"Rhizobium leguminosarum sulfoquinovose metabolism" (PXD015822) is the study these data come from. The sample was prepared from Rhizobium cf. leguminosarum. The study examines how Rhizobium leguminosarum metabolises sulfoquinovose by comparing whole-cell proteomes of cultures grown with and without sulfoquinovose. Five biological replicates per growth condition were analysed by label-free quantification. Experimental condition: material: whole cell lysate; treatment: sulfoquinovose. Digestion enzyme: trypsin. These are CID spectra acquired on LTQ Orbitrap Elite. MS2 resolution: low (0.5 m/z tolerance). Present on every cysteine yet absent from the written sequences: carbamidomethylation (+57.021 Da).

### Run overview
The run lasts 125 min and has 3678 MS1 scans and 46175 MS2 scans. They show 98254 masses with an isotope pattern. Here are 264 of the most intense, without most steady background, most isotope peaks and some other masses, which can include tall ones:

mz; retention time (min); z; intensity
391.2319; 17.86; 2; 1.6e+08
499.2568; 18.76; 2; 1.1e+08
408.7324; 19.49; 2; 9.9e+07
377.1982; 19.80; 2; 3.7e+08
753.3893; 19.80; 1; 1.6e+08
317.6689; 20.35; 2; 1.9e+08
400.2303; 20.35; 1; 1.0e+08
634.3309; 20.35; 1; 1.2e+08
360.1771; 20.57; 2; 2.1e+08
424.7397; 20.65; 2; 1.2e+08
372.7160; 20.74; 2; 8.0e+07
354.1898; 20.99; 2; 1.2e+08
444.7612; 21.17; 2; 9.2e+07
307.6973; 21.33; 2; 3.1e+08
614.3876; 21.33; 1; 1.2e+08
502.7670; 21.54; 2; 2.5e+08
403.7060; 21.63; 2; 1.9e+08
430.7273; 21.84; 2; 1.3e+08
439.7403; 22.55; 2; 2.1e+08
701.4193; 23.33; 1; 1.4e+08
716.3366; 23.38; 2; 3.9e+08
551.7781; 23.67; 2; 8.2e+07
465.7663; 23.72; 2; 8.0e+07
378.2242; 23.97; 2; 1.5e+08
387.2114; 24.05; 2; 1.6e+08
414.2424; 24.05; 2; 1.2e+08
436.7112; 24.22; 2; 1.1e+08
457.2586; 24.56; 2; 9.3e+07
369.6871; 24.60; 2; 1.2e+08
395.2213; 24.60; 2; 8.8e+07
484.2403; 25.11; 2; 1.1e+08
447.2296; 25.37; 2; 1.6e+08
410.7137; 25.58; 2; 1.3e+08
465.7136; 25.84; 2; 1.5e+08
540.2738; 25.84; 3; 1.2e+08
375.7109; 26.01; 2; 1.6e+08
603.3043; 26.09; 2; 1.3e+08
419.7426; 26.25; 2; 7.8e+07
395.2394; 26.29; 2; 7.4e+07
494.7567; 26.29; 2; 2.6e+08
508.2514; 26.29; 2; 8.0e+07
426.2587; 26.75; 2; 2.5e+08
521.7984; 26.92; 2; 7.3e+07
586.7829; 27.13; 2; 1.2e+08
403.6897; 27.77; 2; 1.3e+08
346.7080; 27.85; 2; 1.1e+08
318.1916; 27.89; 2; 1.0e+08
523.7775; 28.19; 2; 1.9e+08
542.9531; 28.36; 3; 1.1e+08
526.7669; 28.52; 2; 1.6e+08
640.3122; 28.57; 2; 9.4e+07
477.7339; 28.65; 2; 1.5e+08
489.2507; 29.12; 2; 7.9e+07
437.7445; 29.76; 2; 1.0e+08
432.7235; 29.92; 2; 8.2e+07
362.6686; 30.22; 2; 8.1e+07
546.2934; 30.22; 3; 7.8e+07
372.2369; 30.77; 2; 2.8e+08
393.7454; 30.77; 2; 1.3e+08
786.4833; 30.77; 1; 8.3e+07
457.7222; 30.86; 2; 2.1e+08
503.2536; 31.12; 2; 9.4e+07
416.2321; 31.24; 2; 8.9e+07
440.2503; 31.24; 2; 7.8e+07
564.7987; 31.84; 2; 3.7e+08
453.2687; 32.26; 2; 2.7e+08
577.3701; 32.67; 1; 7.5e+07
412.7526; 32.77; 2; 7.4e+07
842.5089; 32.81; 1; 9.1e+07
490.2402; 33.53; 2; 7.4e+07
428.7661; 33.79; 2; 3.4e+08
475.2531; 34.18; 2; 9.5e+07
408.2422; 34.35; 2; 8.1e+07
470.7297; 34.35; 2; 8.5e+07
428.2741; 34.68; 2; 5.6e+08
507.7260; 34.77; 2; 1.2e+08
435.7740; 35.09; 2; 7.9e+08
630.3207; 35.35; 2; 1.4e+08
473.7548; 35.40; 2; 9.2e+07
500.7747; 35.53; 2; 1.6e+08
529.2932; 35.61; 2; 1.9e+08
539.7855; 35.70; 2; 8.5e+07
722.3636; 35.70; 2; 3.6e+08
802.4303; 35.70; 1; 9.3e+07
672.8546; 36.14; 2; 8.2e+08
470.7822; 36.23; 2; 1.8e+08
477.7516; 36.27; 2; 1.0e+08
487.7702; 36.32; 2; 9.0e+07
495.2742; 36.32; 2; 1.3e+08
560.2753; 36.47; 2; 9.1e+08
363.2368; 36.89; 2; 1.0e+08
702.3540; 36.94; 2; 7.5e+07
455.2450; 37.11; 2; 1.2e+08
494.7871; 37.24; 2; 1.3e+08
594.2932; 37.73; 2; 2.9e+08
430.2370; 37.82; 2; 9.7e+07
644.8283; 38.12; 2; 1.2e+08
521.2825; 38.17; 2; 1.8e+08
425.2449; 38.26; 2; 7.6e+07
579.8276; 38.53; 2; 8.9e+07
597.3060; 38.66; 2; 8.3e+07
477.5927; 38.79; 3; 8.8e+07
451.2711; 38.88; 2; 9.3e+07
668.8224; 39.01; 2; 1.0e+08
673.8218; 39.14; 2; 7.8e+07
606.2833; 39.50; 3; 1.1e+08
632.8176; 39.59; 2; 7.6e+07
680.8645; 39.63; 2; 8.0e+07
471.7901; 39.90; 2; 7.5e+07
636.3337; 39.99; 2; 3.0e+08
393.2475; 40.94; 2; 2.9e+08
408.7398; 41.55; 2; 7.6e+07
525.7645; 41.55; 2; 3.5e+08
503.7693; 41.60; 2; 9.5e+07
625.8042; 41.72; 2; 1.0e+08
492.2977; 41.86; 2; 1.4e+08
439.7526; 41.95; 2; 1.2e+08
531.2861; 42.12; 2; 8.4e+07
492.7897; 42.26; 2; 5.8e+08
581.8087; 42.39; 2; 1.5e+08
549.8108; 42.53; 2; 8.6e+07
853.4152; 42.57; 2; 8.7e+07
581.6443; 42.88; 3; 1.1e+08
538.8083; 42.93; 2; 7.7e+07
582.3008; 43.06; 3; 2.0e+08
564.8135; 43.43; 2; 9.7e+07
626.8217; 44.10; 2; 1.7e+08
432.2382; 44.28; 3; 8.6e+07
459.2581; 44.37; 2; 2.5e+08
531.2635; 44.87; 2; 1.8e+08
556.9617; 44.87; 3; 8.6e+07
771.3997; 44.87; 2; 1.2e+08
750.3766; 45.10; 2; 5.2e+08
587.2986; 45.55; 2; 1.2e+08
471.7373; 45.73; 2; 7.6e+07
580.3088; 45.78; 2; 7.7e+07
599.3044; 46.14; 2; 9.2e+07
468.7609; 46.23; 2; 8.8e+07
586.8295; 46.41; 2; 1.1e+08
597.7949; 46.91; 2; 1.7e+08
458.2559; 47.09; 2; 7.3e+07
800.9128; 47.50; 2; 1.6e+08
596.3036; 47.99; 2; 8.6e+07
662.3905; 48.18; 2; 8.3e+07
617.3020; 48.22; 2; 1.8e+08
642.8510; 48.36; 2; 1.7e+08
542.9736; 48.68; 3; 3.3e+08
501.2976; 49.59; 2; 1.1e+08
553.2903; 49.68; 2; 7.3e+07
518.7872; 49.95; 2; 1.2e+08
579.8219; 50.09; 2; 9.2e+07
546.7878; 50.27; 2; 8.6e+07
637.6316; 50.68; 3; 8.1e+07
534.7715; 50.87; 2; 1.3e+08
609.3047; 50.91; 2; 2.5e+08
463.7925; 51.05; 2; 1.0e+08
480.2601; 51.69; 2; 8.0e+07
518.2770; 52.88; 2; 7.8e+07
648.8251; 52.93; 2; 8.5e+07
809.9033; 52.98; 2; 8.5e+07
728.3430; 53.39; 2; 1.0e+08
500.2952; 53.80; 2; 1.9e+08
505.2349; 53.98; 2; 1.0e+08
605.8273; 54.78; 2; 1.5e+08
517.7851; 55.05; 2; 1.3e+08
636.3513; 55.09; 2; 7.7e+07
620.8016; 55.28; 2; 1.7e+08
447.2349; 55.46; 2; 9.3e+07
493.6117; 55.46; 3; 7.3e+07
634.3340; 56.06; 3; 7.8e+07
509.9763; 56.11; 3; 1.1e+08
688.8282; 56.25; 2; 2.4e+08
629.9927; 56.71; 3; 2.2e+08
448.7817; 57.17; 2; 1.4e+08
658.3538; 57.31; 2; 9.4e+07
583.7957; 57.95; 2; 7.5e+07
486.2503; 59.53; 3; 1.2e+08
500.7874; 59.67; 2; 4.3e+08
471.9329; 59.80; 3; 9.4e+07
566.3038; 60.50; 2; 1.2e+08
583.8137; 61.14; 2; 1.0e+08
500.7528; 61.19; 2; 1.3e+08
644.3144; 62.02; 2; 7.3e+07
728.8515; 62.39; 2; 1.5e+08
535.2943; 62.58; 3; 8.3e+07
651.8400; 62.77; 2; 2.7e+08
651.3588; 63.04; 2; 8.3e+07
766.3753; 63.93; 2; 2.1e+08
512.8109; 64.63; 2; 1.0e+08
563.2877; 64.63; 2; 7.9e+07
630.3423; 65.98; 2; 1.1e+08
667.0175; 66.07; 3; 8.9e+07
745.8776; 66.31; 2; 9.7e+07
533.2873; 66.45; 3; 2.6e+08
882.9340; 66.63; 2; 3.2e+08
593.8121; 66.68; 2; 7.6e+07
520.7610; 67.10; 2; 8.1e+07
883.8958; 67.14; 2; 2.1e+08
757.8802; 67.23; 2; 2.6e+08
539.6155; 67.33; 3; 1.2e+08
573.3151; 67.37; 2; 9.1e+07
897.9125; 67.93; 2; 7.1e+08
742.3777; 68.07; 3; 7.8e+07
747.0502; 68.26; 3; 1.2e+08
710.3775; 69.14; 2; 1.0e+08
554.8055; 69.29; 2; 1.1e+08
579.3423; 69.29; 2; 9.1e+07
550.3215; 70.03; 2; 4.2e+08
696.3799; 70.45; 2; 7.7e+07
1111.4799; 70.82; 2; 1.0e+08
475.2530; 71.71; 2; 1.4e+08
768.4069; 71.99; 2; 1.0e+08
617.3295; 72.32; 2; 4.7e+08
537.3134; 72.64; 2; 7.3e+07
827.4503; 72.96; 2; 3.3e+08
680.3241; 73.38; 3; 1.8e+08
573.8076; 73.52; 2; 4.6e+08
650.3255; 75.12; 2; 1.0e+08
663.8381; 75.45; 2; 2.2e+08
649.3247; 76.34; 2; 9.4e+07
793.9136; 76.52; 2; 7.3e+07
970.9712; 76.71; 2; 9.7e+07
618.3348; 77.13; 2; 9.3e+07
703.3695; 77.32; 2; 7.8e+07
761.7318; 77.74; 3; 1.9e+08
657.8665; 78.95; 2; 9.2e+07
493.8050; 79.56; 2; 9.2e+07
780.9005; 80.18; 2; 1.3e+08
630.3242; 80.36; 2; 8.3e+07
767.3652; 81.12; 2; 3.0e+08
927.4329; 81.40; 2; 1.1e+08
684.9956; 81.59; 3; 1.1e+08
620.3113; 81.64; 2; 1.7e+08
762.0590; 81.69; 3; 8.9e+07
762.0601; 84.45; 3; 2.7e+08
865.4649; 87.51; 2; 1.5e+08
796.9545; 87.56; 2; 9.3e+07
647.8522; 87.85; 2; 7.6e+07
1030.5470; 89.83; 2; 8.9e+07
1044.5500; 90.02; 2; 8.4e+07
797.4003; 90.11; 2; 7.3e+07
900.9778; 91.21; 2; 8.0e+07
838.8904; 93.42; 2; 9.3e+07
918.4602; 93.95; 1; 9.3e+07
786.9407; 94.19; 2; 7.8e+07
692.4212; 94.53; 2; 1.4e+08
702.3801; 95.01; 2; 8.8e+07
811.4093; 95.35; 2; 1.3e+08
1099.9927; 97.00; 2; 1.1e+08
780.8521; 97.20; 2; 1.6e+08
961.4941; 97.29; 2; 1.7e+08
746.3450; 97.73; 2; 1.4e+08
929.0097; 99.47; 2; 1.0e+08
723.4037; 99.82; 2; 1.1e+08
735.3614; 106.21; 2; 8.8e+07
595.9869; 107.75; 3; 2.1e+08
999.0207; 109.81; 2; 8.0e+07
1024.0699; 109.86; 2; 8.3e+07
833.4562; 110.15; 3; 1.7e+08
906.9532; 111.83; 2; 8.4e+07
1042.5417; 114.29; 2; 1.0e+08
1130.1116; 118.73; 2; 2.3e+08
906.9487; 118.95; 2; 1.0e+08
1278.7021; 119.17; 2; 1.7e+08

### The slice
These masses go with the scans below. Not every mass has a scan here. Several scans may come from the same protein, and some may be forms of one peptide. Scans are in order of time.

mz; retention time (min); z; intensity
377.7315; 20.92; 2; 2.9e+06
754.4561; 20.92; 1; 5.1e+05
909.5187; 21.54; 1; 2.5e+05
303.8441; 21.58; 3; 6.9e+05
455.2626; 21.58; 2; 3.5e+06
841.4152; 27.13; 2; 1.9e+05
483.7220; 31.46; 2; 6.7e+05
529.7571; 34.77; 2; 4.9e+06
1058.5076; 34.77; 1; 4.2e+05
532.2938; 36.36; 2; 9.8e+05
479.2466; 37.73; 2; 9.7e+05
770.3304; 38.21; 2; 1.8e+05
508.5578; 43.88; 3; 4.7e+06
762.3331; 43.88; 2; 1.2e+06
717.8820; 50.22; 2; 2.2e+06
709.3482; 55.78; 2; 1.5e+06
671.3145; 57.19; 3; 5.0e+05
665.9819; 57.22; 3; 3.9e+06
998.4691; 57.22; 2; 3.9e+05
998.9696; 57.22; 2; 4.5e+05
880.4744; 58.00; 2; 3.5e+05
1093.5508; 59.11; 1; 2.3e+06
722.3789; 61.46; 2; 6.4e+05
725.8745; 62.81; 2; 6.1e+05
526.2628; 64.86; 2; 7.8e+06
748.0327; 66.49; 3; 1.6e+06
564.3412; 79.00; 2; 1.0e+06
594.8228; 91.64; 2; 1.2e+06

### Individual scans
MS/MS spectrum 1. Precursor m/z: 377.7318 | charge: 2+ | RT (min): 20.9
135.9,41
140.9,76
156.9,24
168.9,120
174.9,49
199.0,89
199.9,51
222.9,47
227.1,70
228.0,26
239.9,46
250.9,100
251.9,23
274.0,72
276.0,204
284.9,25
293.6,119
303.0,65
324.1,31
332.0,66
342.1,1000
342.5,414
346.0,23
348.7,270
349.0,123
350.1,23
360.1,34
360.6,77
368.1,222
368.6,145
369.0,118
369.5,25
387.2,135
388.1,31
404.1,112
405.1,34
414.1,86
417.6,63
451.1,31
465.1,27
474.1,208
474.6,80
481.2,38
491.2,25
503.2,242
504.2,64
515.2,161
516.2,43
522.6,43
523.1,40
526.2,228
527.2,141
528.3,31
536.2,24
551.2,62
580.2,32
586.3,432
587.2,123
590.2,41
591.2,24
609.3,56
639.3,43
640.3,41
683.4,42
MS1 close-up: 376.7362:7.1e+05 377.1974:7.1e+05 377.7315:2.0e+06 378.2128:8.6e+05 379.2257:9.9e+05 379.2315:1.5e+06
Fragment assignments: 174.9 -> y1 +R, 274.0 -> y2 +V, 387.2 -> y3 +I, 515.2 -> y4 +Q, 586.3 -> y5 +A, 293.6 -> y5 2+, 683.4 -> y6 +P, 342.1 -> y6 2+, 168.9 -> b2 +AP, 239.9 -> b3 +A, 368.1 -> b4 +Q, 481.2 -> b5 +I, 580.2 -> b6 +V, 368.6 -> precursor-H2O 2+, 388.1 -> y3 M+1, 516.2 -> y4 M+1, 587.2 -> y5 M+1
Proposed peptide: APAQIVR (0.95)
From: L,D-transpeptidase (ELI03_02455, A0A4Q8XVP8, Rhizobium leguminosarum)

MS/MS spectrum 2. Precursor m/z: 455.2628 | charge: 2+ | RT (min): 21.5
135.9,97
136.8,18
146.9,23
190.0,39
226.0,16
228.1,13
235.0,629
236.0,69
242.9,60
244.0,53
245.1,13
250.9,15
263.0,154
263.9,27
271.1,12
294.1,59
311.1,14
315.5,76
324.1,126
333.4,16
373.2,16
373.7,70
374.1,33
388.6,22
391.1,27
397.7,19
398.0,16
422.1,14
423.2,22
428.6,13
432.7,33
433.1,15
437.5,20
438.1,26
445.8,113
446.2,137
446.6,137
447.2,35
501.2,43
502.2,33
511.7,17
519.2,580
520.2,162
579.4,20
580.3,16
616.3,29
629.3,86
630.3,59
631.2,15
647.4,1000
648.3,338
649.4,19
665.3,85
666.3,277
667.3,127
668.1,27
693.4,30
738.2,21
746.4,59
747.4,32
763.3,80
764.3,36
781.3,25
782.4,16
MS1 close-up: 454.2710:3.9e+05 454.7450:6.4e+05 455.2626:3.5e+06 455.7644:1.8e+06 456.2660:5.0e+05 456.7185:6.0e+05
Fragment assignments: 146.9 -> y1 +K, 294.1 -> y2 +F, 519.2 -> y4 +PQ, 647.4 -> y5 +K, 324.1 -> y5 2+, 263.0 -> b2 +YV, 391.1 -> b3 +K, 616.3 -> b5 +PQ, 763.3 -> b6 +F, 501.2 -> y4-H2O, 629.3 -> y5-H2O, 374.1 -> b3-NH3, 235.0 -> a2, 446.2 -> precursor-H2O 2+, 520.2 -> y4 M+1, 648.3 -> y5 M+1, 764.3 -> b6 M+1
Proposed peptide: YVKPQFK (0.99)
From: L,D-transpeptidase (ELI03_02455, A0A4Q8XVP8, Rhizobium leguminosarum)

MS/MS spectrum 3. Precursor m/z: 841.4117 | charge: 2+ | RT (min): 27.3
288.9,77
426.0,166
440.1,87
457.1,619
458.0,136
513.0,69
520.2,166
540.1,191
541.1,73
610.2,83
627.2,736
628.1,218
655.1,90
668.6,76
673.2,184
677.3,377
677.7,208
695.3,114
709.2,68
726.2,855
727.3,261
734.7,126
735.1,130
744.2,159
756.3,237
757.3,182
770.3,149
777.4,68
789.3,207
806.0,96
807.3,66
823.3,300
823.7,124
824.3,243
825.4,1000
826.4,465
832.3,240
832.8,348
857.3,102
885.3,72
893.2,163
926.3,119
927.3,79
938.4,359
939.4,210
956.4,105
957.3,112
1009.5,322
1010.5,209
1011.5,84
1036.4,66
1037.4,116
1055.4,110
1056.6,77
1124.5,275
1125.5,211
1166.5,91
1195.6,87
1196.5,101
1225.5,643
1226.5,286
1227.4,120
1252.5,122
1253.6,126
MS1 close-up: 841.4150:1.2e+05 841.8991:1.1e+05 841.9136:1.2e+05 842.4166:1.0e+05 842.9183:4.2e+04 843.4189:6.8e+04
Fragment assignments: 288.9 -> y3 +GGR, 426.0 -> y4 +H, 627.2 -> y6 +SN, 726.2 -> y7 +V, 825.4 -> y8 +V, 938.4 -> y9 +I, 1009.5 -> y10 +A, 1195.6 -> y12 +AD, 1252.5 -> y13 +G, 677.3 -> y14 2+ +T, 734.7 -> y15 2+ +D, 770.3 -> y16 2+ +A, 806.0 -> y17 2+ +A, 673.2 -> b8, 744.2 -> b9 +A, 857.3 -> b10 +I, 956.4 -> b11 +V, 1055.4 -> b12 +V, 610.2 -> y6-NH3, 709.2 -> y7-NH3, 807.3 -> y8-H2O, 655.1 -> b8-H2O, 1037.4 -> b12-H2O, 540.1 -> b7-H2O or y5, 1124.5 -> y11 or b13-H2O, 832.8 -> precursor-H2O 2+, 628.1 -> y6 M+1, 727.3 -> y7 M+1, 826.4 -> y8 M+1, 939.4 -> y9 M+1, 1010.5 -> y10 M+1
Proposed peptide: AAADTGADAIVVSNHGGR (0.99)
From: Alpha-hydroxy-acid oxidizing protein (HLI17_29080, A0A7Y2RA94, Rhizobium laguerreae)

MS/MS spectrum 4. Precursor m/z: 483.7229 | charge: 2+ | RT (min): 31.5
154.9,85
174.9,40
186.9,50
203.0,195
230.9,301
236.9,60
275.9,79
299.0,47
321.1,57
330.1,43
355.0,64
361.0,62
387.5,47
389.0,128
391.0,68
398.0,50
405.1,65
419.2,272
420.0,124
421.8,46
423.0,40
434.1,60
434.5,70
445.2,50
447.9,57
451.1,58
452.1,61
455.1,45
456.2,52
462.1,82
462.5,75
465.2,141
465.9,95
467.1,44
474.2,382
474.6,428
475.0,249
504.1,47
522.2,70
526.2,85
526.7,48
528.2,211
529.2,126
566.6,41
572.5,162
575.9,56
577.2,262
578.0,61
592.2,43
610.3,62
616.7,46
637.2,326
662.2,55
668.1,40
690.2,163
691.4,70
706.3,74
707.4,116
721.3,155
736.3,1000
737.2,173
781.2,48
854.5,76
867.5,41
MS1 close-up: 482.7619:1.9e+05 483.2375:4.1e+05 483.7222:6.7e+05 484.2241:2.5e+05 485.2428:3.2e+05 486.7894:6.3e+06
Fragment assignments: 391.0 -> y3 +TDR, 522.2 -> y4 +M, 637.2 -> y5 +D, 736.3 -> y6 +V, 230.9 -> b2 +VM, 330.1 -> b3 +V, 445.2 -> b4 +D, 504.1 -> y4-H2O, 203.0 -> a2, 474.6 -> precursor-H2O 2+, 737.2 -> y6 M+1
Proposed peptide: VMVDMTDR (0.85)
From: Alpha-hydroxy-acid oxidizing protein (HLI17_29080, A0A7Y2RA94, Rhizobium laguerreae)

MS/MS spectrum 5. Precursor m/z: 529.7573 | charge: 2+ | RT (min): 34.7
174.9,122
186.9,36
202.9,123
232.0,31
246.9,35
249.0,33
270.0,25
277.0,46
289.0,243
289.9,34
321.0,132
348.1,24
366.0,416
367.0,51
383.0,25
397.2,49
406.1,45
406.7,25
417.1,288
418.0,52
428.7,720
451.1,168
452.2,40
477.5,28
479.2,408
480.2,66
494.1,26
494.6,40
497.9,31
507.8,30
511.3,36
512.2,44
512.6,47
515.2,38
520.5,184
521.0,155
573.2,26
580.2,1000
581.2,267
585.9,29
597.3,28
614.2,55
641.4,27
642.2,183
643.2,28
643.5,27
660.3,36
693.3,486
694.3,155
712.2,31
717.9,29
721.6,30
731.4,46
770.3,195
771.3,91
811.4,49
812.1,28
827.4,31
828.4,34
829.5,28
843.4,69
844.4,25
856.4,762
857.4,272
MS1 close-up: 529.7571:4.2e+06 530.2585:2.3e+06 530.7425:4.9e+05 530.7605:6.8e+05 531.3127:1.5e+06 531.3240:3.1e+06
Fragment assignments: 232.0 -> y2 +GR, 289.0 -> y3 +G, 417.1 -> y4 +Q, 580.2 -> y5 +Y, 693.3 -> y6 +L, 856.4 -> y7 +Y, 428.7 -> y7 2+, 202.9 -> b2 +AM, 366.0 -> b3 +Y, 479.2 -> b4 +L, 642.2 -> b5 +Y, 770.3 -> b6 +Q, 827.4 -> b7 +G, 348.1 -> b3-H2O, 451.1 -> a4, 614.2 -> a5, 174.9 -> y1 or a2, 520.5 -> precursor-H2O 2+, 367.0 -> b3 M+1, 418.0 -> y4 M+1, 480.2 -> b4 M+1, 581.2 -> y5 M+1, 643.2 -> b5 M+1, 694.3 -> y6 M+1, 771.3 -> b6 M+1, 857.4 -> y7 M+1
Proposed peptide: AMYLYQGGR (0.99)
From: L,D-transpeptidase (ELI03_02455, A0A4Q8XVP8, Rhizobium leguminosarum)

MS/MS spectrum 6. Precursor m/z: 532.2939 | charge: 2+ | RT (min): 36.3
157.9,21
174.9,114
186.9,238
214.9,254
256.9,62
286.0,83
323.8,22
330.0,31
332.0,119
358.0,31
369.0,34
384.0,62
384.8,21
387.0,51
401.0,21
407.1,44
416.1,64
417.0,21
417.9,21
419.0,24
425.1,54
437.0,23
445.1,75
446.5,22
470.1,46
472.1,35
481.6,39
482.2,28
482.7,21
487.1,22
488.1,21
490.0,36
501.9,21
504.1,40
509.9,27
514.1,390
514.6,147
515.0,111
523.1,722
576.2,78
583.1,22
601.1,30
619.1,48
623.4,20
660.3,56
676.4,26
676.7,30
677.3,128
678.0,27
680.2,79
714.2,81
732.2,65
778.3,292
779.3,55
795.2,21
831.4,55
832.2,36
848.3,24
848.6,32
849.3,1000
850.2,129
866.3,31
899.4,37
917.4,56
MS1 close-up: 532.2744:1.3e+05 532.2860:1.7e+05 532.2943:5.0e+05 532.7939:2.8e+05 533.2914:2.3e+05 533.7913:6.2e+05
Fragment assignments: 332.0 -> y3 +GQK, 445.1 -> y4 +I, 576.2 -> y5 +M, 677.3 -> y6 +T, 778.3 -> y7 +T, 849.3 -> y8 +A, 214.9 -> b2 +TL, 286.0 -> b3 +A, 387.0 -> b4 +T, 619.1 -> b6 +TM, 732.2 -> b7 +I, 917.4 -> b9 +GQ, 660.3 -> y6-NH3, 831.4 -> y8-H2O, 369.0 -> b4-H2O, 470.1 -> b5-H2O, 601.1 -> b6-H2O, 714.2 -> b7-H2O, 899.4 -> b9-H2O, 186.9 -> a2, 523.1 -> precursor-H2O 2+, 779.3 -> y7 M+1, 850.2 -> y8 M+1
Proposed peptide: TLATTMIGQK (0.99)
From: Alpha-hydroxy-acid oxidizing protein (HLI17_29080, A0A7Y2RA94, Rhizobium laguerreae)

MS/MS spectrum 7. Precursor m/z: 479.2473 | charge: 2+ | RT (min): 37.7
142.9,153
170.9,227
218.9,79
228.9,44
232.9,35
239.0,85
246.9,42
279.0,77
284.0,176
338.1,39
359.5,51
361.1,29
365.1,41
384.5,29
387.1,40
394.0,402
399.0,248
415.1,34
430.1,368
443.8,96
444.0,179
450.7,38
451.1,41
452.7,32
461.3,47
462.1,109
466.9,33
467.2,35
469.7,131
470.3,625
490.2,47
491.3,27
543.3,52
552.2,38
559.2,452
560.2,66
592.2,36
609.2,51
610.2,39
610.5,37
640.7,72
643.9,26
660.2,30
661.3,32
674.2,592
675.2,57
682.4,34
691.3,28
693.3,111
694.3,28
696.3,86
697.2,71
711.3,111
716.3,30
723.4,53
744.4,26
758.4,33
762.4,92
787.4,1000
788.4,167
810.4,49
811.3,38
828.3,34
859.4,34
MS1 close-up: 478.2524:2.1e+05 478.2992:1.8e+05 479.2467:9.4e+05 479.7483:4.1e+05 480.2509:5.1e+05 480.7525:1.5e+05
Fragment assignments: 462.1 -> y4, 559.2 -> y5 +P, 674.2 -> y6 +D, 787.4 -> y7 +L, 394.0 -> y7 2+, 170.9 -> b2 +GI, 284.0 -> b3 +L, 399.0 -> b4 +D, 444.0 -> y4-H2O, 142.9 -> a2, 470.3 -> precursor-H2O 2+, 560.2 -> y5 M+1, 675.2 -> y6 M+1, 788.4 -> y7 M+1
Proposed peptide: GILDPEDAK (0.99)
From: Alpha-hydroxy-acid oxidizing protein (HLI17_29080, A0A7Y2RA94, Rhizobium laguerreae)

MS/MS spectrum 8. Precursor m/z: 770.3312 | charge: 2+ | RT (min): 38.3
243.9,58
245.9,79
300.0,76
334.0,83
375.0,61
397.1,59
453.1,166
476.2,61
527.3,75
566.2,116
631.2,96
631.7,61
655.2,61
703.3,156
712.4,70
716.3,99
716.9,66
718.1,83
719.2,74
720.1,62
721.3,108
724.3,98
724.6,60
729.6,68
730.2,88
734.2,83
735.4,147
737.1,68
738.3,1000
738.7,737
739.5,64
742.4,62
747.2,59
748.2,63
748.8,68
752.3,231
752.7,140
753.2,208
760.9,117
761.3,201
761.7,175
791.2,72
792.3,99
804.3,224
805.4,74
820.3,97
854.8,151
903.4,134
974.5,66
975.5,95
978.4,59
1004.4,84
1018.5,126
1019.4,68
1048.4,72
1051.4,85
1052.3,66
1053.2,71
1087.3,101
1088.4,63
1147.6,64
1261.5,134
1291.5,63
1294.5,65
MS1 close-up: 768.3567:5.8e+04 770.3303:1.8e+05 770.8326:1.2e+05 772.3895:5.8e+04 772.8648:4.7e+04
Fragment assignments: 453.1 -> y3 +YDR, 566.2 -> y4 +L, 703.3 -> y5 +H, 804.3 -> y6 +T, 903.4 -> y7 +V, 1018.5 -> y8 +D, 1147.6 -> y9 +E, 1261.5 -> y10 +N, 631.2 -> y10 2+, 1087.3 -> b9, 375.0 -> b3-H2O, 718.1 -> b6-H2O, 820.3 -> b7-NH3, 761.3 -> precursor-H2O 2+, 805.4 -> y6 M+1, 1019.4 -> y8 M+1, 1088.4 -> b9 M+1
Proposed peptide: MM(+15.99)NEDVTHLYDR (0.50); M(+15.99)MNEDVTHLYDR (0.50)
Localization is not certain.
From: L,D-transpeptidase (ELI03_02455, A0A4Q8XVP8, Rhizobium leguminosarum)

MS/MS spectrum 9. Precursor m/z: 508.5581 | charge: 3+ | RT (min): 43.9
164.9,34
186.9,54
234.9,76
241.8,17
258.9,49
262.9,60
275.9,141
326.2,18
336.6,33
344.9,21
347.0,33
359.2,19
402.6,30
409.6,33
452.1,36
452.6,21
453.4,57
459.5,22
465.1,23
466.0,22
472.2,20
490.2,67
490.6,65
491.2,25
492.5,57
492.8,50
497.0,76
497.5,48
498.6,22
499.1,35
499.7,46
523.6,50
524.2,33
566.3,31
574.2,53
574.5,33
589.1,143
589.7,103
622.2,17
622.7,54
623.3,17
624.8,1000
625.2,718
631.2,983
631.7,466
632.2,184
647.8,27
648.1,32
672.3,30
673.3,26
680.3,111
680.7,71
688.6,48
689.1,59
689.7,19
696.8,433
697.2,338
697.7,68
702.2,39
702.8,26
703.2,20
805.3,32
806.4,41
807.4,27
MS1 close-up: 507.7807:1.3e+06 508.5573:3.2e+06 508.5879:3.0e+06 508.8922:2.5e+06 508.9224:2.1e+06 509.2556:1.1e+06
Fragment assignments: 453.4 -> y3 +YDR, 566.3 -> y4 +L, 631.2 -> y10 2+, 696.8 -> y11 2+ +M
Proposed peptide: MMNEDVTHLYDR (0.99)
From: L,D-transpeptidase (ELI03_02455, A0A4Q8XVP8, Rhizobium leguminosarum)

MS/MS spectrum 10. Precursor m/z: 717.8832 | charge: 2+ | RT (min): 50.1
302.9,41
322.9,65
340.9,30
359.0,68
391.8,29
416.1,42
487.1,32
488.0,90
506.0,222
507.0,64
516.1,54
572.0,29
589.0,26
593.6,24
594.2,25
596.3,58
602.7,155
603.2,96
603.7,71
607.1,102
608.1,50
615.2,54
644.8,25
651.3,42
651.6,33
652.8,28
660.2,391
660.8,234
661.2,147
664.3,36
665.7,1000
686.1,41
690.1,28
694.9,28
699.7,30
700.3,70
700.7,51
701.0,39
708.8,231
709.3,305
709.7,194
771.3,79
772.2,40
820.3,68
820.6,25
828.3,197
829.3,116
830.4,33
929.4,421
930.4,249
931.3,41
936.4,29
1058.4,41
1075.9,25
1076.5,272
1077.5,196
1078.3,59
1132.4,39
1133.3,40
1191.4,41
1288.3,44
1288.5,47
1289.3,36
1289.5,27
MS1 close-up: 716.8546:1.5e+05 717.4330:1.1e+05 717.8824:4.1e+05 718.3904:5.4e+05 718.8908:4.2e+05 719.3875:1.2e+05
Fragment assignments: none made
Proposed peptide: unknown

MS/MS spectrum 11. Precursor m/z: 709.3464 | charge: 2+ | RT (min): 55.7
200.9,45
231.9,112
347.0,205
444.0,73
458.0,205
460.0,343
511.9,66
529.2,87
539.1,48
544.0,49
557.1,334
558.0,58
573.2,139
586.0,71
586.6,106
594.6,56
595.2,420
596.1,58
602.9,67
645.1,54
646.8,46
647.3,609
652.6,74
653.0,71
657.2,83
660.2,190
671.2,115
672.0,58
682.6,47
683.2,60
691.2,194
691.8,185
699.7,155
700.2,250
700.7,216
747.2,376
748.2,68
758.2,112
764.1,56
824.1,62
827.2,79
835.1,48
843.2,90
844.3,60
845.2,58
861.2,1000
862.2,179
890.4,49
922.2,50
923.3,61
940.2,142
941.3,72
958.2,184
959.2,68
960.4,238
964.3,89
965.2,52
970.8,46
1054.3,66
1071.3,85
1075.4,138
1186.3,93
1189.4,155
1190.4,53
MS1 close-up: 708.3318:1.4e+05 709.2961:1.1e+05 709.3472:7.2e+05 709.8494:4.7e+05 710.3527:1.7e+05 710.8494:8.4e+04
Fragment assignments: 231.9 -> y2 +GR, 347.0 -> y3 +D, 460.0 -> y4 +I, 573.2 -> y5 +I, 660.2 -> y6 +S, 747.2 -> y7 +S, 861.2 -> y8 +N, 960.4 -> y9 +V, 1075.4 -> y10 +D, 1189.4 -> y11 +N, 595.2 -> y11 2+, 458.0 -> b4, 557.1 -> b5 +V, 671.2 -> b6 +N, 758.2 -> b7 +S, 845.2 -> b8 +S, 958.2 -> b9 +I, 1071.3 -> b10 +I, 1186.3 -> b11 +D, 843.2 -> y8-H2O, 539.1 -> b5-H2O, 827.2 -> b8-H2O, 940.2 -> b9-H2O, 1054.3 -> b10-NH3, 200.9 -> a2, 529.2 -> a5 or y10-H2O 2+, 700.2 -> precursor-H2O 2+, 558.0 -> b5 M+1, 672.0 -> b6 M+1, 748.2 -> y7 M+1, 862.2 -> y8 M+1, 959.2 -> b9 M+1, 1190.4 -> y11 M+1
Proposed peptide: DINDVNSSIIDGR (0.99)
From: Alpha-hydroxy-acid oxidizing protein (HLI17_29080, A0A7Y2RA94, Rhizobium laguerreae)

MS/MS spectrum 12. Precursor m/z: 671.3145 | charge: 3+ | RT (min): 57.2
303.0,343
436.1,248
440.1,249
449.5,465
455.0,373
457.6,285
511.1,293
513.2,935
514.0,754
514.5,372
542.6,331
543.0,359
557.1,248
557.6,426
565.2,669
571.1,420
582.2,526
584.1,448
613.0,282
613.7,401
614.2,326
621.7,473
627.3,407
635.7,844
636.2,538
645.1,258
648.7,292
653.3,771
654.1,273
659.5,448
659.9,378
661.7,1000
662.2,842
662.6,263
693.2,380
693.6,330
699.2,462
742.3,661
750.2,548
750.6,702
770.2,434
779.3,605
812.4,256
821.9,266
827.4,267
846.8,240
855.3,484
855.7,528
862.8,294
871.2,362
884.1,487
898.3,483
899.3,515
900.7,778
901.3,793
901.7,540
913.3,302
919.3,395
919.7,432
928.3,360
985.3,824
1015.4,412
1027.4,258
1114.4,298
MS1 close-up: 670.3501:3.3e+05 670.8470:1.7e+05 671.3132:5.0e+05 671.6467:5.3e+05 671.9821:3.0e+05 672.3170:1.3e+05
Fragment assignments: 303.0 -> y3 +GAR, 513.2 -> y5 +PL, 627.3 -> y6 +N, 742.3 -> y7 +D, 871.2 -> y8 +E, 436.1 -> y8 2+, 928.3 -> y9 +G, 985.3 -> y10 +G, 1114.4 -> y11 +E, 557.6 -> y11 2+, 621.7 -> y12 2+ +Q, 779.3 -> y15 2+ +PAF, 455.0 -> b4, 770.2 -> b7 +PAF, 898.3 -> b8 +Q, 1027.4 -> b9 +E, 514.5 -> b9 2+, 543.0 -> b10 2+ +G, 571.1 -> b11 2+ +G, 635.7 -> b12 2+ +E, 693.2 -> b13 2+ +D, 750.6 -> b14 2+ +N, 855.7 -> b16 2+ +PL, 884.1 -> b17 2+ +G, 919.7 -> b18 2+ +A, 827.4 -> y16-NH3 2+ or y16-H2O 2+, 846.8 -> b16-NH3 2+ or b16-H2O 2+
Proposed peptide: GHM(+15.99)IPAFQEGGEDNPLGAR (0.98)
From: L,D-transpeptidase (ELI03_02455, A0A4Q8XVP8, Rhizobium leguminosarum)

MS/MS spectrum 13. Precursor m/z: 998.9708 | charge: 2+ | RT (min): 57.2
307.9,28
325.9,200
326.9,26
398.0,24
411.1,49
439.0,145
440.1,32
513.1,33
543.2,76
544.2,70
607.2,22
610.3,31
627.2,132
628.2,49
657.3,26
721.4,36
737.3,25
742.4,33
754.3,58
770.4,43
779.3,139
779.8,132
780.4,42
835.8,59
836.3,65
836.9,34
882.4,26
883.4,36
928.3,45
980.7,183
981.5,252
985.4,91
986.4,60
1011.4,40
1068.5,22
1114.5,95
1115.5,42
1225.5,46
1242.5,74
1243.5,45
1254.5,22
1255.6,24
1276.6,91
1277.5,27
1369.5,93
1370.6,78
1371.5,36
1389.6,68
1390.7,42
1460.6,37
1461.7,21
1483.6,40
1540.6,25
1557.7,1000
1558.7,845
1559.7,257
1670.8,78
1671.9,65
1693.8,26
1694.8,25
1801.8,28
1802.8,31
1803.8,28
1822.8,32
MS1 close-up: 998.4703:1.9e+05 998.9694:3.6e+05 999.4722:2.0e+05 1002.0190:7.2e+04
Fragment assignments: 627.2 -> y6, 742.4 -> y7 +D, 928.3 -> y9 +GE, 985.4 -> y10 +G, 1114.5 -> y11 +E, 1242.5 -> y12 +Q, 1389.6 -> y13 +F, 1460.6 -> y14 +A, 1557.7 -> y15 +P, 779.3 -> y15 2+, 1670.8 -> y16 +I, 835.8 -> y16 2+, 1801.8 -> y17 +M, 325.9 -> b3 +GHM, 439.0 -> b4 +I, 607.2 -> b6 +PA, 754.3 -> b7 +F, 882.4 -> b8 +Q, 1011.4 -> b9 +E, 1068.5 -> b10 +G, 1254.5 -> b12 +GE, 1369.5 -> b13 +D, 1483.6 -> b14 +N, 1693.8 -> b16 +PL, 610.3 -> y6-NH3, 1225.5 -> y12-NH3, 737.3 -> b7-NH3, 411.1 -> a4, 440.1 -> b4 M+1, 628.2 -> y6 M+1, 986.4 -> y10 M+1, 1115.5 -> y11 M+1, 1243.5 -> y12 M+1, 1370.6 -> b13 M+1, 1390.7 -> y13 M+1, 1461.7 -> y14 M+1, 1558.7 -> y15 M+1, 1671.9 -> y16 M+1, 1694.8 -> b16 M+1, 1802.8 -> y17 M+1
Proposed peptide: GHMIPAFQEGGEDNPLGAR at M+1 (0.99)
From: L,D-transpeptidase (ELI03_02455, A0A4Q8XVP8, Rhizobium leguminosarum)

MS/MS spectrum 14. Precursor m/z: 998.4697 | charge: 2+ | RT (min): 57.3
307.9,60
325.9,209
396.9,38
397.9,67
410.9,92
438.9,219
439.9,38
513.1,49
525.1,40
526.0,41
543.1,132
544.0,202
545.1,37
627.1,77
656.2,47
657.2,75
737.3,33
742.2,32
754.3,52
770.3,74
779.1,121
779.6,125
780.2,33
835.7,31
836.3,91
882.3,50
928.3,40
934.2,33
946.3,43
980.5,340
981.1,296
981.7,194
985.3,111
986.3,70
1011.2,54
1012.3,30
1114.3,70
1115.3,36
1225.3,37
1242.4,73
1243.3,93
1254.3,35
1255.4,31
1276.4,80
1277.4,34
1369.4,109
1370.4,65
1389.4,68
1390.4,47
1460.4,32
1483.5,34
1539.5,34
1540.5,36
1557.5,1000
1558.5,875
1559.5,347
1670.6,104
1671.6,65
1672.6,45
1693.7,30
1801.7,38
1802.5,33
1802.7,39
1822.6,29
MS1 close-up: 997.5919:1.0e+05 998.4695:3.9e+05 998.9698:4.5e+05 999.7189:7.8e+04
Relative to scan 12, the neutral mass is about 16.00 Da lighter. Recurring here: scan 12's y5, y6, y7, y9, y10, y11 and y15 2+. Shifted by that mass: scan 12's b4 to 438.9, b7 to 754.3, b8 to 882.3, b9 to 1011.2.
Fragment assignments: 513.1 -> y5, 627.1 -> y6 +N, 742.2 -> y7 +D, 928.3 -> y9 +GE, 985.3 -> y10 +G, 1114.3 -> y11 +E, 1242.4 -> y12 +Q, 1389.4 -> y13 +F, 1460.4 -> y14 +A, 1557.5 -> y15 +P, 779.6 -> y15 2+, 1670.6 -> y16 +I, 836.3 -> y16 2+, 1801.7 -> y17 +M, 325.9 -> b3 +GHM, 438.9 -> b4 +I, 754.3 -> b7 +PAF, 882.3 -> b8 +Q, 1011.2 -> b9 +E, 1254.3 -> b12 +GGE, 1369.4 -> b13 +D, 1483.5 -> b14 +N, 1693.7 -> b16 +PL, 1225.3 -> y12-NH3, 1539.5 -> y15-H2O, 1540.5 -> y15-NH3, 307.9 -> b3-H2O, 410.9 -> a4, 439.9 -> b4 M+1, 986.3 -> y10 M+1, 1012.3 -> b9 M+1, 1115.3 -> y11 M+1, 1255.4 -> b12 M+1, 1370.4 -> b13 M+1, 1390.4 -> y13 M+1, 1558.5 -> y15 M+1, 1671.6 -> y16 M+1
Proposed peptide: GHMIPAFQEGGEDNPLGAR (0.99)
From: L,D-transpeptidase (ELI03_02455, A0A4Q8XVP8, Rhizobium leguminosarum)

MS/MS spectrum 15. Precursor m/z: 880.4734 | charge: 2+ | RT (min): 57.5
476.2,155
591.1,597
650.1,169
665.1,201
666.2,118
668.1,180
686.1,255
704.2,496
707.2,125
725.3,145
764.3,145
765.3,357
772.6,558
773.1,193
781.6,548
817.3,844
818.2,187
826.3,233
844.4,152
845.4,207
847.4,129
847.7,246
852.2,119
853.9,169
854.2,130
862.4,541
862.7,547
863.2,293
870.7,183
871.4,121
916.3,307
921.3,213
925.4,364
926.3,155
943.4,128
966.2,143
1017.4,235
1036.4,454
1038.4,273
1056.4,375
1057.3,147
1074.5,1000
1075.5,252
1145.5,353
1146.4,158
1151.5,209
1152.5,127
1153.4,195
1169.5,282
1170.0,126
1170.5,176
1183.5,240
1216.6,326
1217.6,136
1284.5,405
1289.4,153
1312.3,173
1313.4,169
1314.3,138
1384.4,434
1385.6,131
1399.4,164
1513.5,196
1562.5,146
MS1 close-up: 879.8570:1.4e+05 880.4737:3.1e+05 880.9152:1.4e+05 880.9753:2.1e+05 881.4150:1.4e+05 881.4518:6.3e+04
Fragment assignments: 476.2 -> y4, 591.1 -> y5 +D, 704.2 -> y6 +I, 817.3 -> y7 +I, 916.3 -> y8 +V, 1017.4 -> y9 +T, 1074.5 -> y10 +G, 1145.5 -> y11 +A, 1216.6 -> y12 +A, 686.1 -> b7, 844.4 -> b9 +GT, 943.4 -> b10 +V, 1056.4 -> b11 +I, 1169.5 -> b12 +I, 1284.5 -> b13 +D, 725.3 -> b8-H2O, 826.3 -> b9-H2O, 925.4 -> b10-H2O, 1038.4 -> b11-H2O, 1151.5 -> b12-H2O, 871.4 -> precursor-H2O 2+, 818.2 -> y7 M+1, 926.3 -> b10-H2O M+1, 1057.3 -> b11 M+1, 1075.5 -> y10 M+1, 1146.4 -> y11 M+1, 1152.5 -> b12-H2O M+1, 1217.6 -> y12 M+1
Proposed peptide: LVTTEAAGTVIIDTNNK (0.99)
From: L,D-transpeptidase (ELI03_02455, A0A4Q8XVP8, Rhizobium leguminosarum)

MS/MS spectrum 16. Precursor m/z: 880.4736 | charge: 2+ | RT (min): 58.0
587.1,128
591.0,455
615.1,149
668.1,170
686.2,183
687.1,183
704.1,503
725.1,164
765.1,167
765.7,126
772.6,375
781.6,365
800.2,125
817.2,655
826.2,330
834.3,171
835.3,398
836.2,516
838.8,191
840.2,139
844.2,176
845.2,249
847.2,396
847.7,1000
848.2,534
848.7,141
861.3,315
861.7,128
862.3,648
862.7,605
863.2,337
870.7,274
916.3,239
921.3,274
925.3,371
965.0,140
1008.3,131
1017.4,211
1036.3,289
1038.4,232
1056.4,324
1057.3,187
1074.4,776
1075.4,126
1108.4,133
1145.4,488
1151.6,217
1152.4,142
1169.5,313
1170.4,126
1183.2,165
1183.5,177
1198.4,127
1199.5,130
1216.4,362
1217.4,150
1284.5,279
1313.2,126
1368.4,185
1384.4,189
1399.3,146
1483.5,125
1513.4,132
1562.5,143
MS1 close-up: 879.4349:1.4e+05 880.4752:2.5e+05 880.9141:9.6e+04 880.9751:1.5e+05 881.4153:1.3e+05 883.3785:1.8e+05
The same precursor as scan 15. The peaks in common include that scan's y5, y6, y7, y8, y9, y10, y11 and y12.
Fragment assignments: 591.0 -> y5, 704.1 -> y6 +I, 817.2 -> y7 +I, 916.3 -> y8 +V, 1017.4 -> y9 +T, 1074.4 -> y10 +G, 1145.4 -> y11 +A, 1216.4 -> y12 +A, 615.1 -> b6, 686.2 -> b7 +A, 844.2 -> b9 +GT, 1056.4 -> b11 +VI, 1169.5 -> b12 +I, 1284.5 -> b13 +D, 687.1 -> y6-NH3, 800.2 -> y7-NH3, 1198.4 -> y12-H2O, 668.1 -> b7-H2O, 725.1 -> b8-H2O, 826.2 -> b9-H2O, 925.3 -> b10-H2O, 1038.4 -> b11-H2O, 1151.6 -> b12-H2O, 587.1 -> a6, 1075.4 -> y10 M+1, 1152.4 -> b12-H2O M+1, 1170.4 -> b12 M+1, 1217.4 -> y12 M+1
Proposed peptide: LVTTEAAGTVIIDTNNK (0.99)
From: L,D-transpeptidase (ELI03_02455, A0A4Q8XVP8, Rhizobium leguminosarum)

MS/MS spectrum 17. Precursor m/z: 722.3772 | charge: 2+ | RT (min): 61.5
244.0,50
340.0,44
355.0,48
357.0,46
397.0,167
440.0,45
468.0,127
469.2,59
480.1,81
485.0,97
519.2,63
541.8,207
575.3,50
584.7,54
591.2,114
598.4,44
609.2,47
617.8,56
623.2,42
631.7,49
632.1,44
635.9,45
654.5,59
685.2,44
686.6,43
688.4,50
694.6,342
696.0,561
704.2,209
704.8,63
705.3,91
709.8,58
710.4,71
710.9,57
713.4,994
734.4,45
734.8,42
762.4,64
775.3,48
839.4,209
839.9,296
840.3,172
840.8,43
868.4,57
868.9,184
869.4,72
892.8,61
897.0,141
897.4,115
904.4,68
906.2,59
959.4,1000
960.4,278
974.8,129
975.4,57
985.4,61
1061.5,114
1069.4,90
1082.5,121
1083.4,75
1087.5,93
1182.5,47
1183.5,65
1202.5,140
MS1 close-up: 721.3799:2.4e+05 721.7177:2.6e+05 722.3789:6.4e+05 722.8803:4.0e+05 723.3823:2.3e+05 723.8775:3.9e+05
Fragment assignments: 244.0 -> y2 +PK, 575.3 -> y5 +SML, 688.4 -> y6 +I, 775.3 -> y7 +S, 959.4 -> y9 +PS, 480.1 -> y9 2+, 1087.5 -> y11 +GA, 1202.5 -> y12 +D, 357.0 -> b3 +QLD, 485.0 -> b5 +GA, 869.4 -> b9, 397.0 -> b4-NH3, 468.0 -> b5-NH3, 1069.4 -> b11-H2O, 1182.5 -> b12-H2O, 1183.5 -> b12-NH3, 713.4 -> precursor-H2O 2+, 960.4 -> y9 M+1
Proposed peptide: QLDGAPSSISMLPK (0.99)
From: Alpha-hydroxy-acid oxidizing protein (HLI17_29080, A0A7Y2RA94, Rhizobium laguerreae)

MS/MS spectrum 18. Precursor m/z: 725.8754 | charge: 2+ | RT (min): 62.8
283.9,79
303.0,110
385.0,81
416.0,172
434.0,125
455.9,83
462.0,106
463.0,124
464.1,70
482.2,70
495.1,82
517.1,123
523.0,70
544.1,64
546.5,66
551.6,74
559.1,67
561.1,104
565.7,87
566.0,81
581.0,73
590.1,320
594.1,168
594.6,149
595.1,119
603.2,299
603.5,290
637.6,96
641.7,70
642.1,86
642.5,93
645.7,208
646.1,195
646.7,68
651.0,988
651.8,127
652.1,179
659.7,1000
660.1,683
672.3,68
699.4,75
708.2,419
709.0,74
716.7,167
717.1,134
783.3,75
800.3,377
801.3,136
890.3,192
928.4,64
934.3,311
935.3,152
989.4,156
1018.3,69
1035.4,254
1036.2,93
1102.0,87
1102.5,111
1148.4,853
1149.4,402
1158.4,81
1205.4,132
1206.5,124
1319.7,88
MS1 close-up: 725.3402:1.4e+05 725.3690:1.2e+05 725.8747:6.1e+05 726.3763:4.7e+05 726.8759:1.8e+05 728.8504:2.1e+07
Fragment assignments: 303.0 -> y3 +GLN, 416.0 -> y4 +I, 517.1 -> y5 +T, 800.3 -> y7 +PW, 928.4 -> y8 +Q, 523.0 -> b5, 651.0 -> b6 +Q, 934.3 -> b8 +PW, 1035.4 -> b9 +T, 1148.4 -> b10 +I, 1205.4 -> b11 +G, 603.2 -> b11 2+, 659.7 -> b12 2+ +L, 783.3 -> y7-NH3, 1018.3 -> b9-NH3, 495.1 -> a5, 716.7 -> precursor-H2O 2+, 801.3 -> y7 M+1, 935.3 -> b8 M+1, 1036.2 -> b9 M+1, 1149.4 -> b10 M+1, 1206.5 -> b11 M+1
Proposed peptide: IHGTNQPWTIGLN (0.99)
From: L,D-transpeptidase (ELI03_02455, A0A4Q8XVP8, Rhizobium leguminosarum)

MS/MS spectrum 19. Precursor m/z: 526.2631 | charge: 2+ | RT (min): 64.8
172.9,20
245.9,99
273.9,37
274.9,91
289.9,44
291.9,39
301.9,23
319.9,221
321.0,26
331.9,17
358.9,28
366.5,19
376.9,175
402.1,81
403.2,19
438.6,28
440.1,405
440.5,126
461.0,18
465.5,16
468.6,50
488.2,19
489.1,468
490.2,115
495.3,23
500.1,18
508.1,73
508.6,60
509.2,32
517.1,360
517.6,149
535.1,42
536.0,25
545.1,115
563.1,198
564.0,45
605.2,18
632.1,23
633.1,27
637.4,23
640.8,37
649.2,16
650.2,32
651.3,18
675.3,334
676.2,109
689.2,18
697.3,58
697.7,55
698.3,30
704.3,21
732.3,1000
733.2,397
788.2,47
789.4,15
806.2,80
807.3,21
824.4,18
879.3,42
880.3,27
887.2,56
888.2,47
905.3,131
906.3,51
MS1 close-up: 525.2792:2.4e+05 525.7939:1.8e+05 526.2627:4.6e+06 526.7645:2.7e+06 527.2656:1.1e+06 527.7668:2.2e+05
Fragment assignments: 245.9 -> y2 +VK, 402.1 -> y4 +GV, 489.1 -> y5 +S, 675.3 -> y6 +W, 732.3 -> y7 +G, 879.3 -> y8 +F, 440.1 -> y8 2+, 468.6 -> y9 2+ +G, 172.9 -> b2 +DG, 319.9 -> b3 +F, 376.9 -> b4 +G, 563.1 -> b5 +W, 650.2 -> b6 +S, 806.2 -> b8 +GV, 905.3 -> b9 +V, 301.9 -> b3-H2O, 358.9 -> b4-H2O, 545.1 -> b5-H2O, 632.1 -> b6-H2O, 788.2 -> b8-H2O, 887.2 -> b9-H2O, 291.9 -> a3, 535.1 -> a5, 517.1 -> precursor-H2O 2+, 403.2 -> y4 M+1, 490.2 -> y5 M+1, 564.0 -> b5 M+1, 651.3 -> b6 M+1, 676.2 -> y6 M+1, 733.2 -> y7 M+1, 789.4 -> b8-H2O M+1, 807.3 -> b8 M+1, 880.3 -> y8 M+1, 906.3 -> b9 M+1
Proposed peptide: DGFGWSGVVK (0.99)
From: L,D-transpeptidase (ELI03_02455, A0A4Q8XVP8, Rhizobium leguminosarum)

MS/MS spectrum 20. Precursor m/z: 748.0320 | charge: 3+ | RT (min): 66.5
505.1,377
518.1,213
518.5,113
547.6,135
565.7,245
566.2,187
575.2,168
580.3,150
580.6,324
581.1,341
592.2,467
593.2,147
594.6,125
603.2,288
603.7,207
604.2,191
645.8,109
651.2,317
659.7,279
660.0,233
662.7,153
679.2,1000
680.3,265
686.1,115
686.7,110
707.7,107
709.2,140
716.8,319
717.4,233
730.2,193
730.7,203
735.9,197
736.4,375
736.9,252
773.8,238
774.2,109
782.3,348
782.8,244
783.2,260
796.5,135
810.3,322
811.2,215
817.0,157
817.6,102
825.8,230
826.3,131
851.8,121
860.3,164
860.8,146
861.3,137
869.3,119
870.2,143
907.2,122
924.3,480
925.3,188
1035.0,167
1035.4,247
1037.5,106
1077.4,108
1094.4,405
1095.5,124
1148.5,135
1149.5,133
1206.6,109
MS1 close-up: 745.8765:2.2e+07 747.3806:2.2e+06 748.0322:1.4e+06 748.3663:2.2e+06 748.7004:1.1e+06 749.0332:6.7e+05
Compared with scan 18, this peptide measures about 791.34 Da heavier. Shared peaks include that scan's b6, b9, b10, b11 2+ and b12 2+. Shifted by that mass: scan 18's y3 to 1094.4 (y10 here).
Fragment assignments: 505.1 -> y4, 592.2 -> y5 +S, 679.2 -> y6 +S, 810.3 -> y7 +M, 924.3 -> y8 +N, 1037.5 -> y9 +L, 1094.4 -> y10 +G, 547.6 -> y10 2+, 796.5 -> y14 2+, 651.2 -> b6, 1035.4 -> b9 +PWT, 518.1 -> b9 2+, 1148.5 -> b10 +I, 603.2 -> b11 2+ +G, 659.7 -> b12 2+ +L, 716.8 -> b13 2+ +N, 782.3 -> b14 2+ +M, 825.8 -> b15 2+ +S, 869.3 -> b16 2+ +S, 730.2 -> b7-H2O, 860.3 -> y15 2+ or b16-H2O 2+, 593.2 -> y5 M+1, 680.3 -> y6 M+1, 811.2 -> y7 M+1, 925.3 -> y8 M+1, 1095.5 -> y10 M+1
Proposed peptide: IHGTNQPWTIGLNMSSGCIR (0.99)
From: L,D-transpeptidase (ELI03_02455, A0A4Q8XVP8, Rhizobium leguminosarum)

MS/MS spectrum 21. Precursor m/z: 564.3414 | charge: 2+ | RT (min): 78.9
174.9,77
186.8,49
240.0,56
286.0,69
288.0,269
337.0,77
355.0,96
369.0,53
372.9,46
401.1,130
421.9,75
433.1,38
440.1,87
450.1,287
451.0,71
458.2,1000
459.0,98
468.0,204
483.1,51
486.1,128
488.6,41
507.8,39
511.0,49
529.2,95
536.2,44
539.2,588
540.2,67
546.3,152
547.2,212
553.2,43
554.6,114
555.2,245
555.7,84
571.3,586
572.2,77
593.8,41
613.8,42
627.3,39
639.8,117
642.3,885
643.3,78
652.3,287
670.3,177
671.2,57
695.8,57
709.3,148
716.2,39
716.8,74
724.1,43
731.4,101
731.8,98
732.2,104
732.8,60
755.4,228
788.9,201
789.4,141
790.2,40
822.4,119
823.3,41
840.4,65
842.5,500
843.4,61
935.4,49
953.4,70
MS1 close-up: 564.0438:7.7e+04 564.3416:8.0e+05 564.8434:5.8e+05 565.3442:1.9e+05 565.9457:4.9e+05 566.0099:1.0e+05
Fragment assignments: 174.9 -> y1 +R, 288.0 -> y2 +I, 401.1 -> y3 +I, 458.2 -> y4 +G, 571.3 -> y5 +L, 642.3 -> y6 +A, 755.4 -> y7 +L, 842.5 -> y8 +S, 186.8 -> b2 +EG, 286.0 -> b3 +V, 372.9 -> b4 +S, 486.1 -> b5 +L, 670.3 -> b7 +AL, 840.4 -> b9 +GI, 953.4 -> b10 +I, 440.1 -> y4-H2O, 355.0 -> b4-H2O, 468.0 -> b5-H2O, 539.2 -> b6-H2O, 652.3 -> b7-H2O, 709.3 -> b8-H2O, 822.4 -> b9-H2O, 935.4 -> b10-H2O, 529.2 -> a6, 555.2 -> precursor-H2O 2+, 459.0 -> y4 M+1, 540.2 -> b6-H2O M+1, 572.2 -> y5 M+1, 643.3 -> y6 M+1, 671.2 -> b7 M+1, 823.3 -> b9-H2O M+1, 843.4 -> y8 M+1
Proposed peptide: EGVSLALGIIR (0.99)
From: Alpha-hydroxy-acid oxidizing protein (HLI17_29080, A0A7Y2RA94, Rhizobium laguerreae)

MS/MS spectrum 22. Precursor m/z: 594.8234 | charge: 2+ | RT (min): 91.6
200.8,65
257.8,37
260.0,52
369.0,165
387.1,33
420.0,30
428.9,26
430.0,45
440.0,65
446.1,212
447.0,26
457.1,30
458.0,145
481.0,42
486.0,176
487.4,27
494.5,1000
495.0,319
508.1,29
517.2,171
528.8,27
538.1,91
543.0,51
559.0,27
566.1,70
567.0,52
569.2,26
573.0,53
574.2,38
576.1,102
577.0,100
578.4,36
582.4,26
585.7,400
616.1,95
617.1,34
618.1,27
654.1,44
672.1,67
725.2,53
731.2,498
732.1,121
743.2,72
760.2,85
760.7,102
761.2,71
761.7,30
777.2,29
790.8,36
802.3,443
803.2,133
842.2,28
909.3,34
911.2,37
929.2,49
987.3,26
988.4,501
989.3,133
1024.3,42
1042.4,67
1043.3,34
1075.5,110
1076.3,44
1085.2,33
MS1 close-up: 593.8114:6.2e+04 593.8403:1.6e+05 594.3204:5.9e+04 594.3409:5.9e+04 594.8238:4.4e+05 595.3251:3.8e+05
Fragment assignments: 260.0 -> y2 +IK, 446.1 -> y3 +W, 517.2 -> y4 +A, 616.1 -> y5 +V, 731.2 -> y6 +D, 802.3 -> y7 +A, 988.4 -> y8 +W, 494.5 -> y8 2+, 1075.5 -> y9 +S, 538.1 -> y9 2+, 387.1 -> b3 +LSW, 458.0 -> b4 +A, 573.0 -> b5 +D, 743.2 -> b7 +VA, 929.2 -> b8 +W, 1042.4 -> b9 +I, 369.0 -> b3-H2O, 440.0 -> b4-H2O, 654.1 -> b6-H2O, 725.2 -> b7-H2O, 911.2 -> b8-H2O, 1024.3 -> b9-H2O, 430.0 -> a4, 585.7 -> precursor-H2O 2+, 447.0 -> y3 M+1, 617.1 -> y5 M+1, 732.1 -> y6 M+1, 803.2 -> y7 M+1, 989.3 -> y8 M+1, 1043.3 -> b9 M+1, 1076.3 -> y9 M+1
Proposed peptide: LSWADVAWIK (0.99)
From: Alpha-hydroxy-acid oxidizing protein (HLI17_29080, A0A7Y2RA94, Rhizobium laguerreae)

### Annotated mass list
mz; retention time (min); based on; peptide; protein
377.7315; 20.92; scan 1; APAQIVR; L,D-transpeptidase (A0A4Q8XVP8)
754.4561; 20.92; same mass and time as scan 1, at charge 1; APAQIVR; L,D-transpeptidase (A0A4Q8XVP8)
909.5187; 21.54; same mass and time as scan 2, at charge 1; YVKPQFK; L,D-transpeptidase (A0A4Q8XVP8)
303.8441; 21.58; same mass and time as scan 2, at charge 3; YVKPQFK; L,D-transpeptidase (A0A4Q8XVP8)
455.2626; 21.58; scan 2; YVKPQFK; L,D-transpeptidase (A0A4Q8XVP8)
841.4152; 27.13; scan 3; AAADTGADAIVVSNHGGR; Alpha-hydroxy-acid oxidizing protein (A0A7Y2RA94)
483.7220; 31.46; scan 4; VMVDMTDR; Alpha-hydroxy-acid oxidizing protein (A0A7Y2RA94)
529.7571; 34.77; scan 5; AMYLYQGGR; L,D-transpeptidase (A0A4Q8XVP8)
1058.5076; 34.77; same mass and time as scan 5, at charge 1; AMYLYQGGR; L,D-transpeptidase (A0A4Q8XVP8)
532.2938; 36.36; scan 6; TLATTMIGQK; Alpha-hydroxy-acid oxidizing protein (A0A7Y2RA94)
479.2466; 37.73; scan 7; GILDPEDAK; Alpha-hydroxy-acid oxidizing protein (A0A7Y2RA94)
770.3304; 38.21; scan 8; MM(+15.99)NEDVTHLYDR (site uncertain); L,D-transpeptidase (A0A4Q8XVP8)
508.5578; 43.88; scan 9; MMNEDVTHLYDR; L,D-transpeptidase (A0A4Q8XVP8)
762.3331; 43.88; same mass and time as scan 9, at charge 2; MMNEDVTHLYDR; L,D-transpeptidase (A0A4Q8XVP8)
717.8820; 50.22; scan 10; not assigned; -
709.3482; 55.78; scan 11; DINDVNSSIIDGR; Alpha-hydroxy-acid oxidizing protein (A0A7Y2RA94)
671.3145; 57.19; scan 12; GHM(+15.99)IPAFQEGGEDNPLGAR; L,D-transpeptidase (A0A4Q8XVP8)
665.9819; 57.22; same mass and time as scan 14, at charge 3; GHMIPAFQEGGEDNPLGAR; L,D-transpeptidase (A0A4Q8XVP8)
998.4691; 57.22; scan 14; GHMIPAFQEGGEDNPLGAR; L,D-transpeptidase (A0A4Q8XVP8)
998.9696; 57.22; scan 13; GHMIPAFQEGGEDNPLGAR at M+1; L,D-transpeptidase (A0A4Q8XVP8)
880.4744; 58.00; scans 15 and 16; LVTTEAAGTVIIDTNNK; L,D-transpeptidase (A0A4Q8XVP8)
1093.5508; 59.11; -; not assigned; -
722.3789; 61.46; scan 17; QLDGAPSSISMLPK; Alpha-hydroxy-acid oxidizing protein (A0A7Y2RA94)
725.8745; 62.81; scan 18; IHGTNQPWTIGLN; L,D-transpeptidase (A0A4Q8XVP8)
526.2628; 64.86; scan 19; DGFGWSGVVK; L,D-transpeptidase (A0A4Q8XVP8)
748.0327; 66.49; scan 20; IHGTNQPWTIGLNMSSGCIR; L,D-transpeptidase (A0A4Q8XVP8)
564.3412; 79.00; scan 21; EGVSLALGIIR; Alpha-hydroxy-acid oxidizing protein (A0A7Y2RA94)
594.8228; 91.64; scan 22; LSWADVAWIK; Alpha-hydroxy-acid oxidizing protein (A0A7Y2RA94)

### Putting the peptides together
- Scans 1, 2, 5, 8, 9, 12, 13, 14, 15, 16, 18, 19 and 20: 9 peptides of L,D-transpeptidase (ELI03_02455, A0A4Q8XVP8, Rhizobium leguminosarum). These scans cover residues 36-42, 49-55, 61-77, 98-107, 131-158 and 164-195 of its 230 residues.
- Scans 3, 4, 6, 7, 11, 17, 21 and 22: 8 peptides of Alpha-hydroxy-acid oxidizing protein (HLI17_29080, A0A7Y2RA94, Rhizobium laguerreae). These scans cover residues 52-69, 233-242, 253-293, 343-353 and 367-379 of its 380 residues.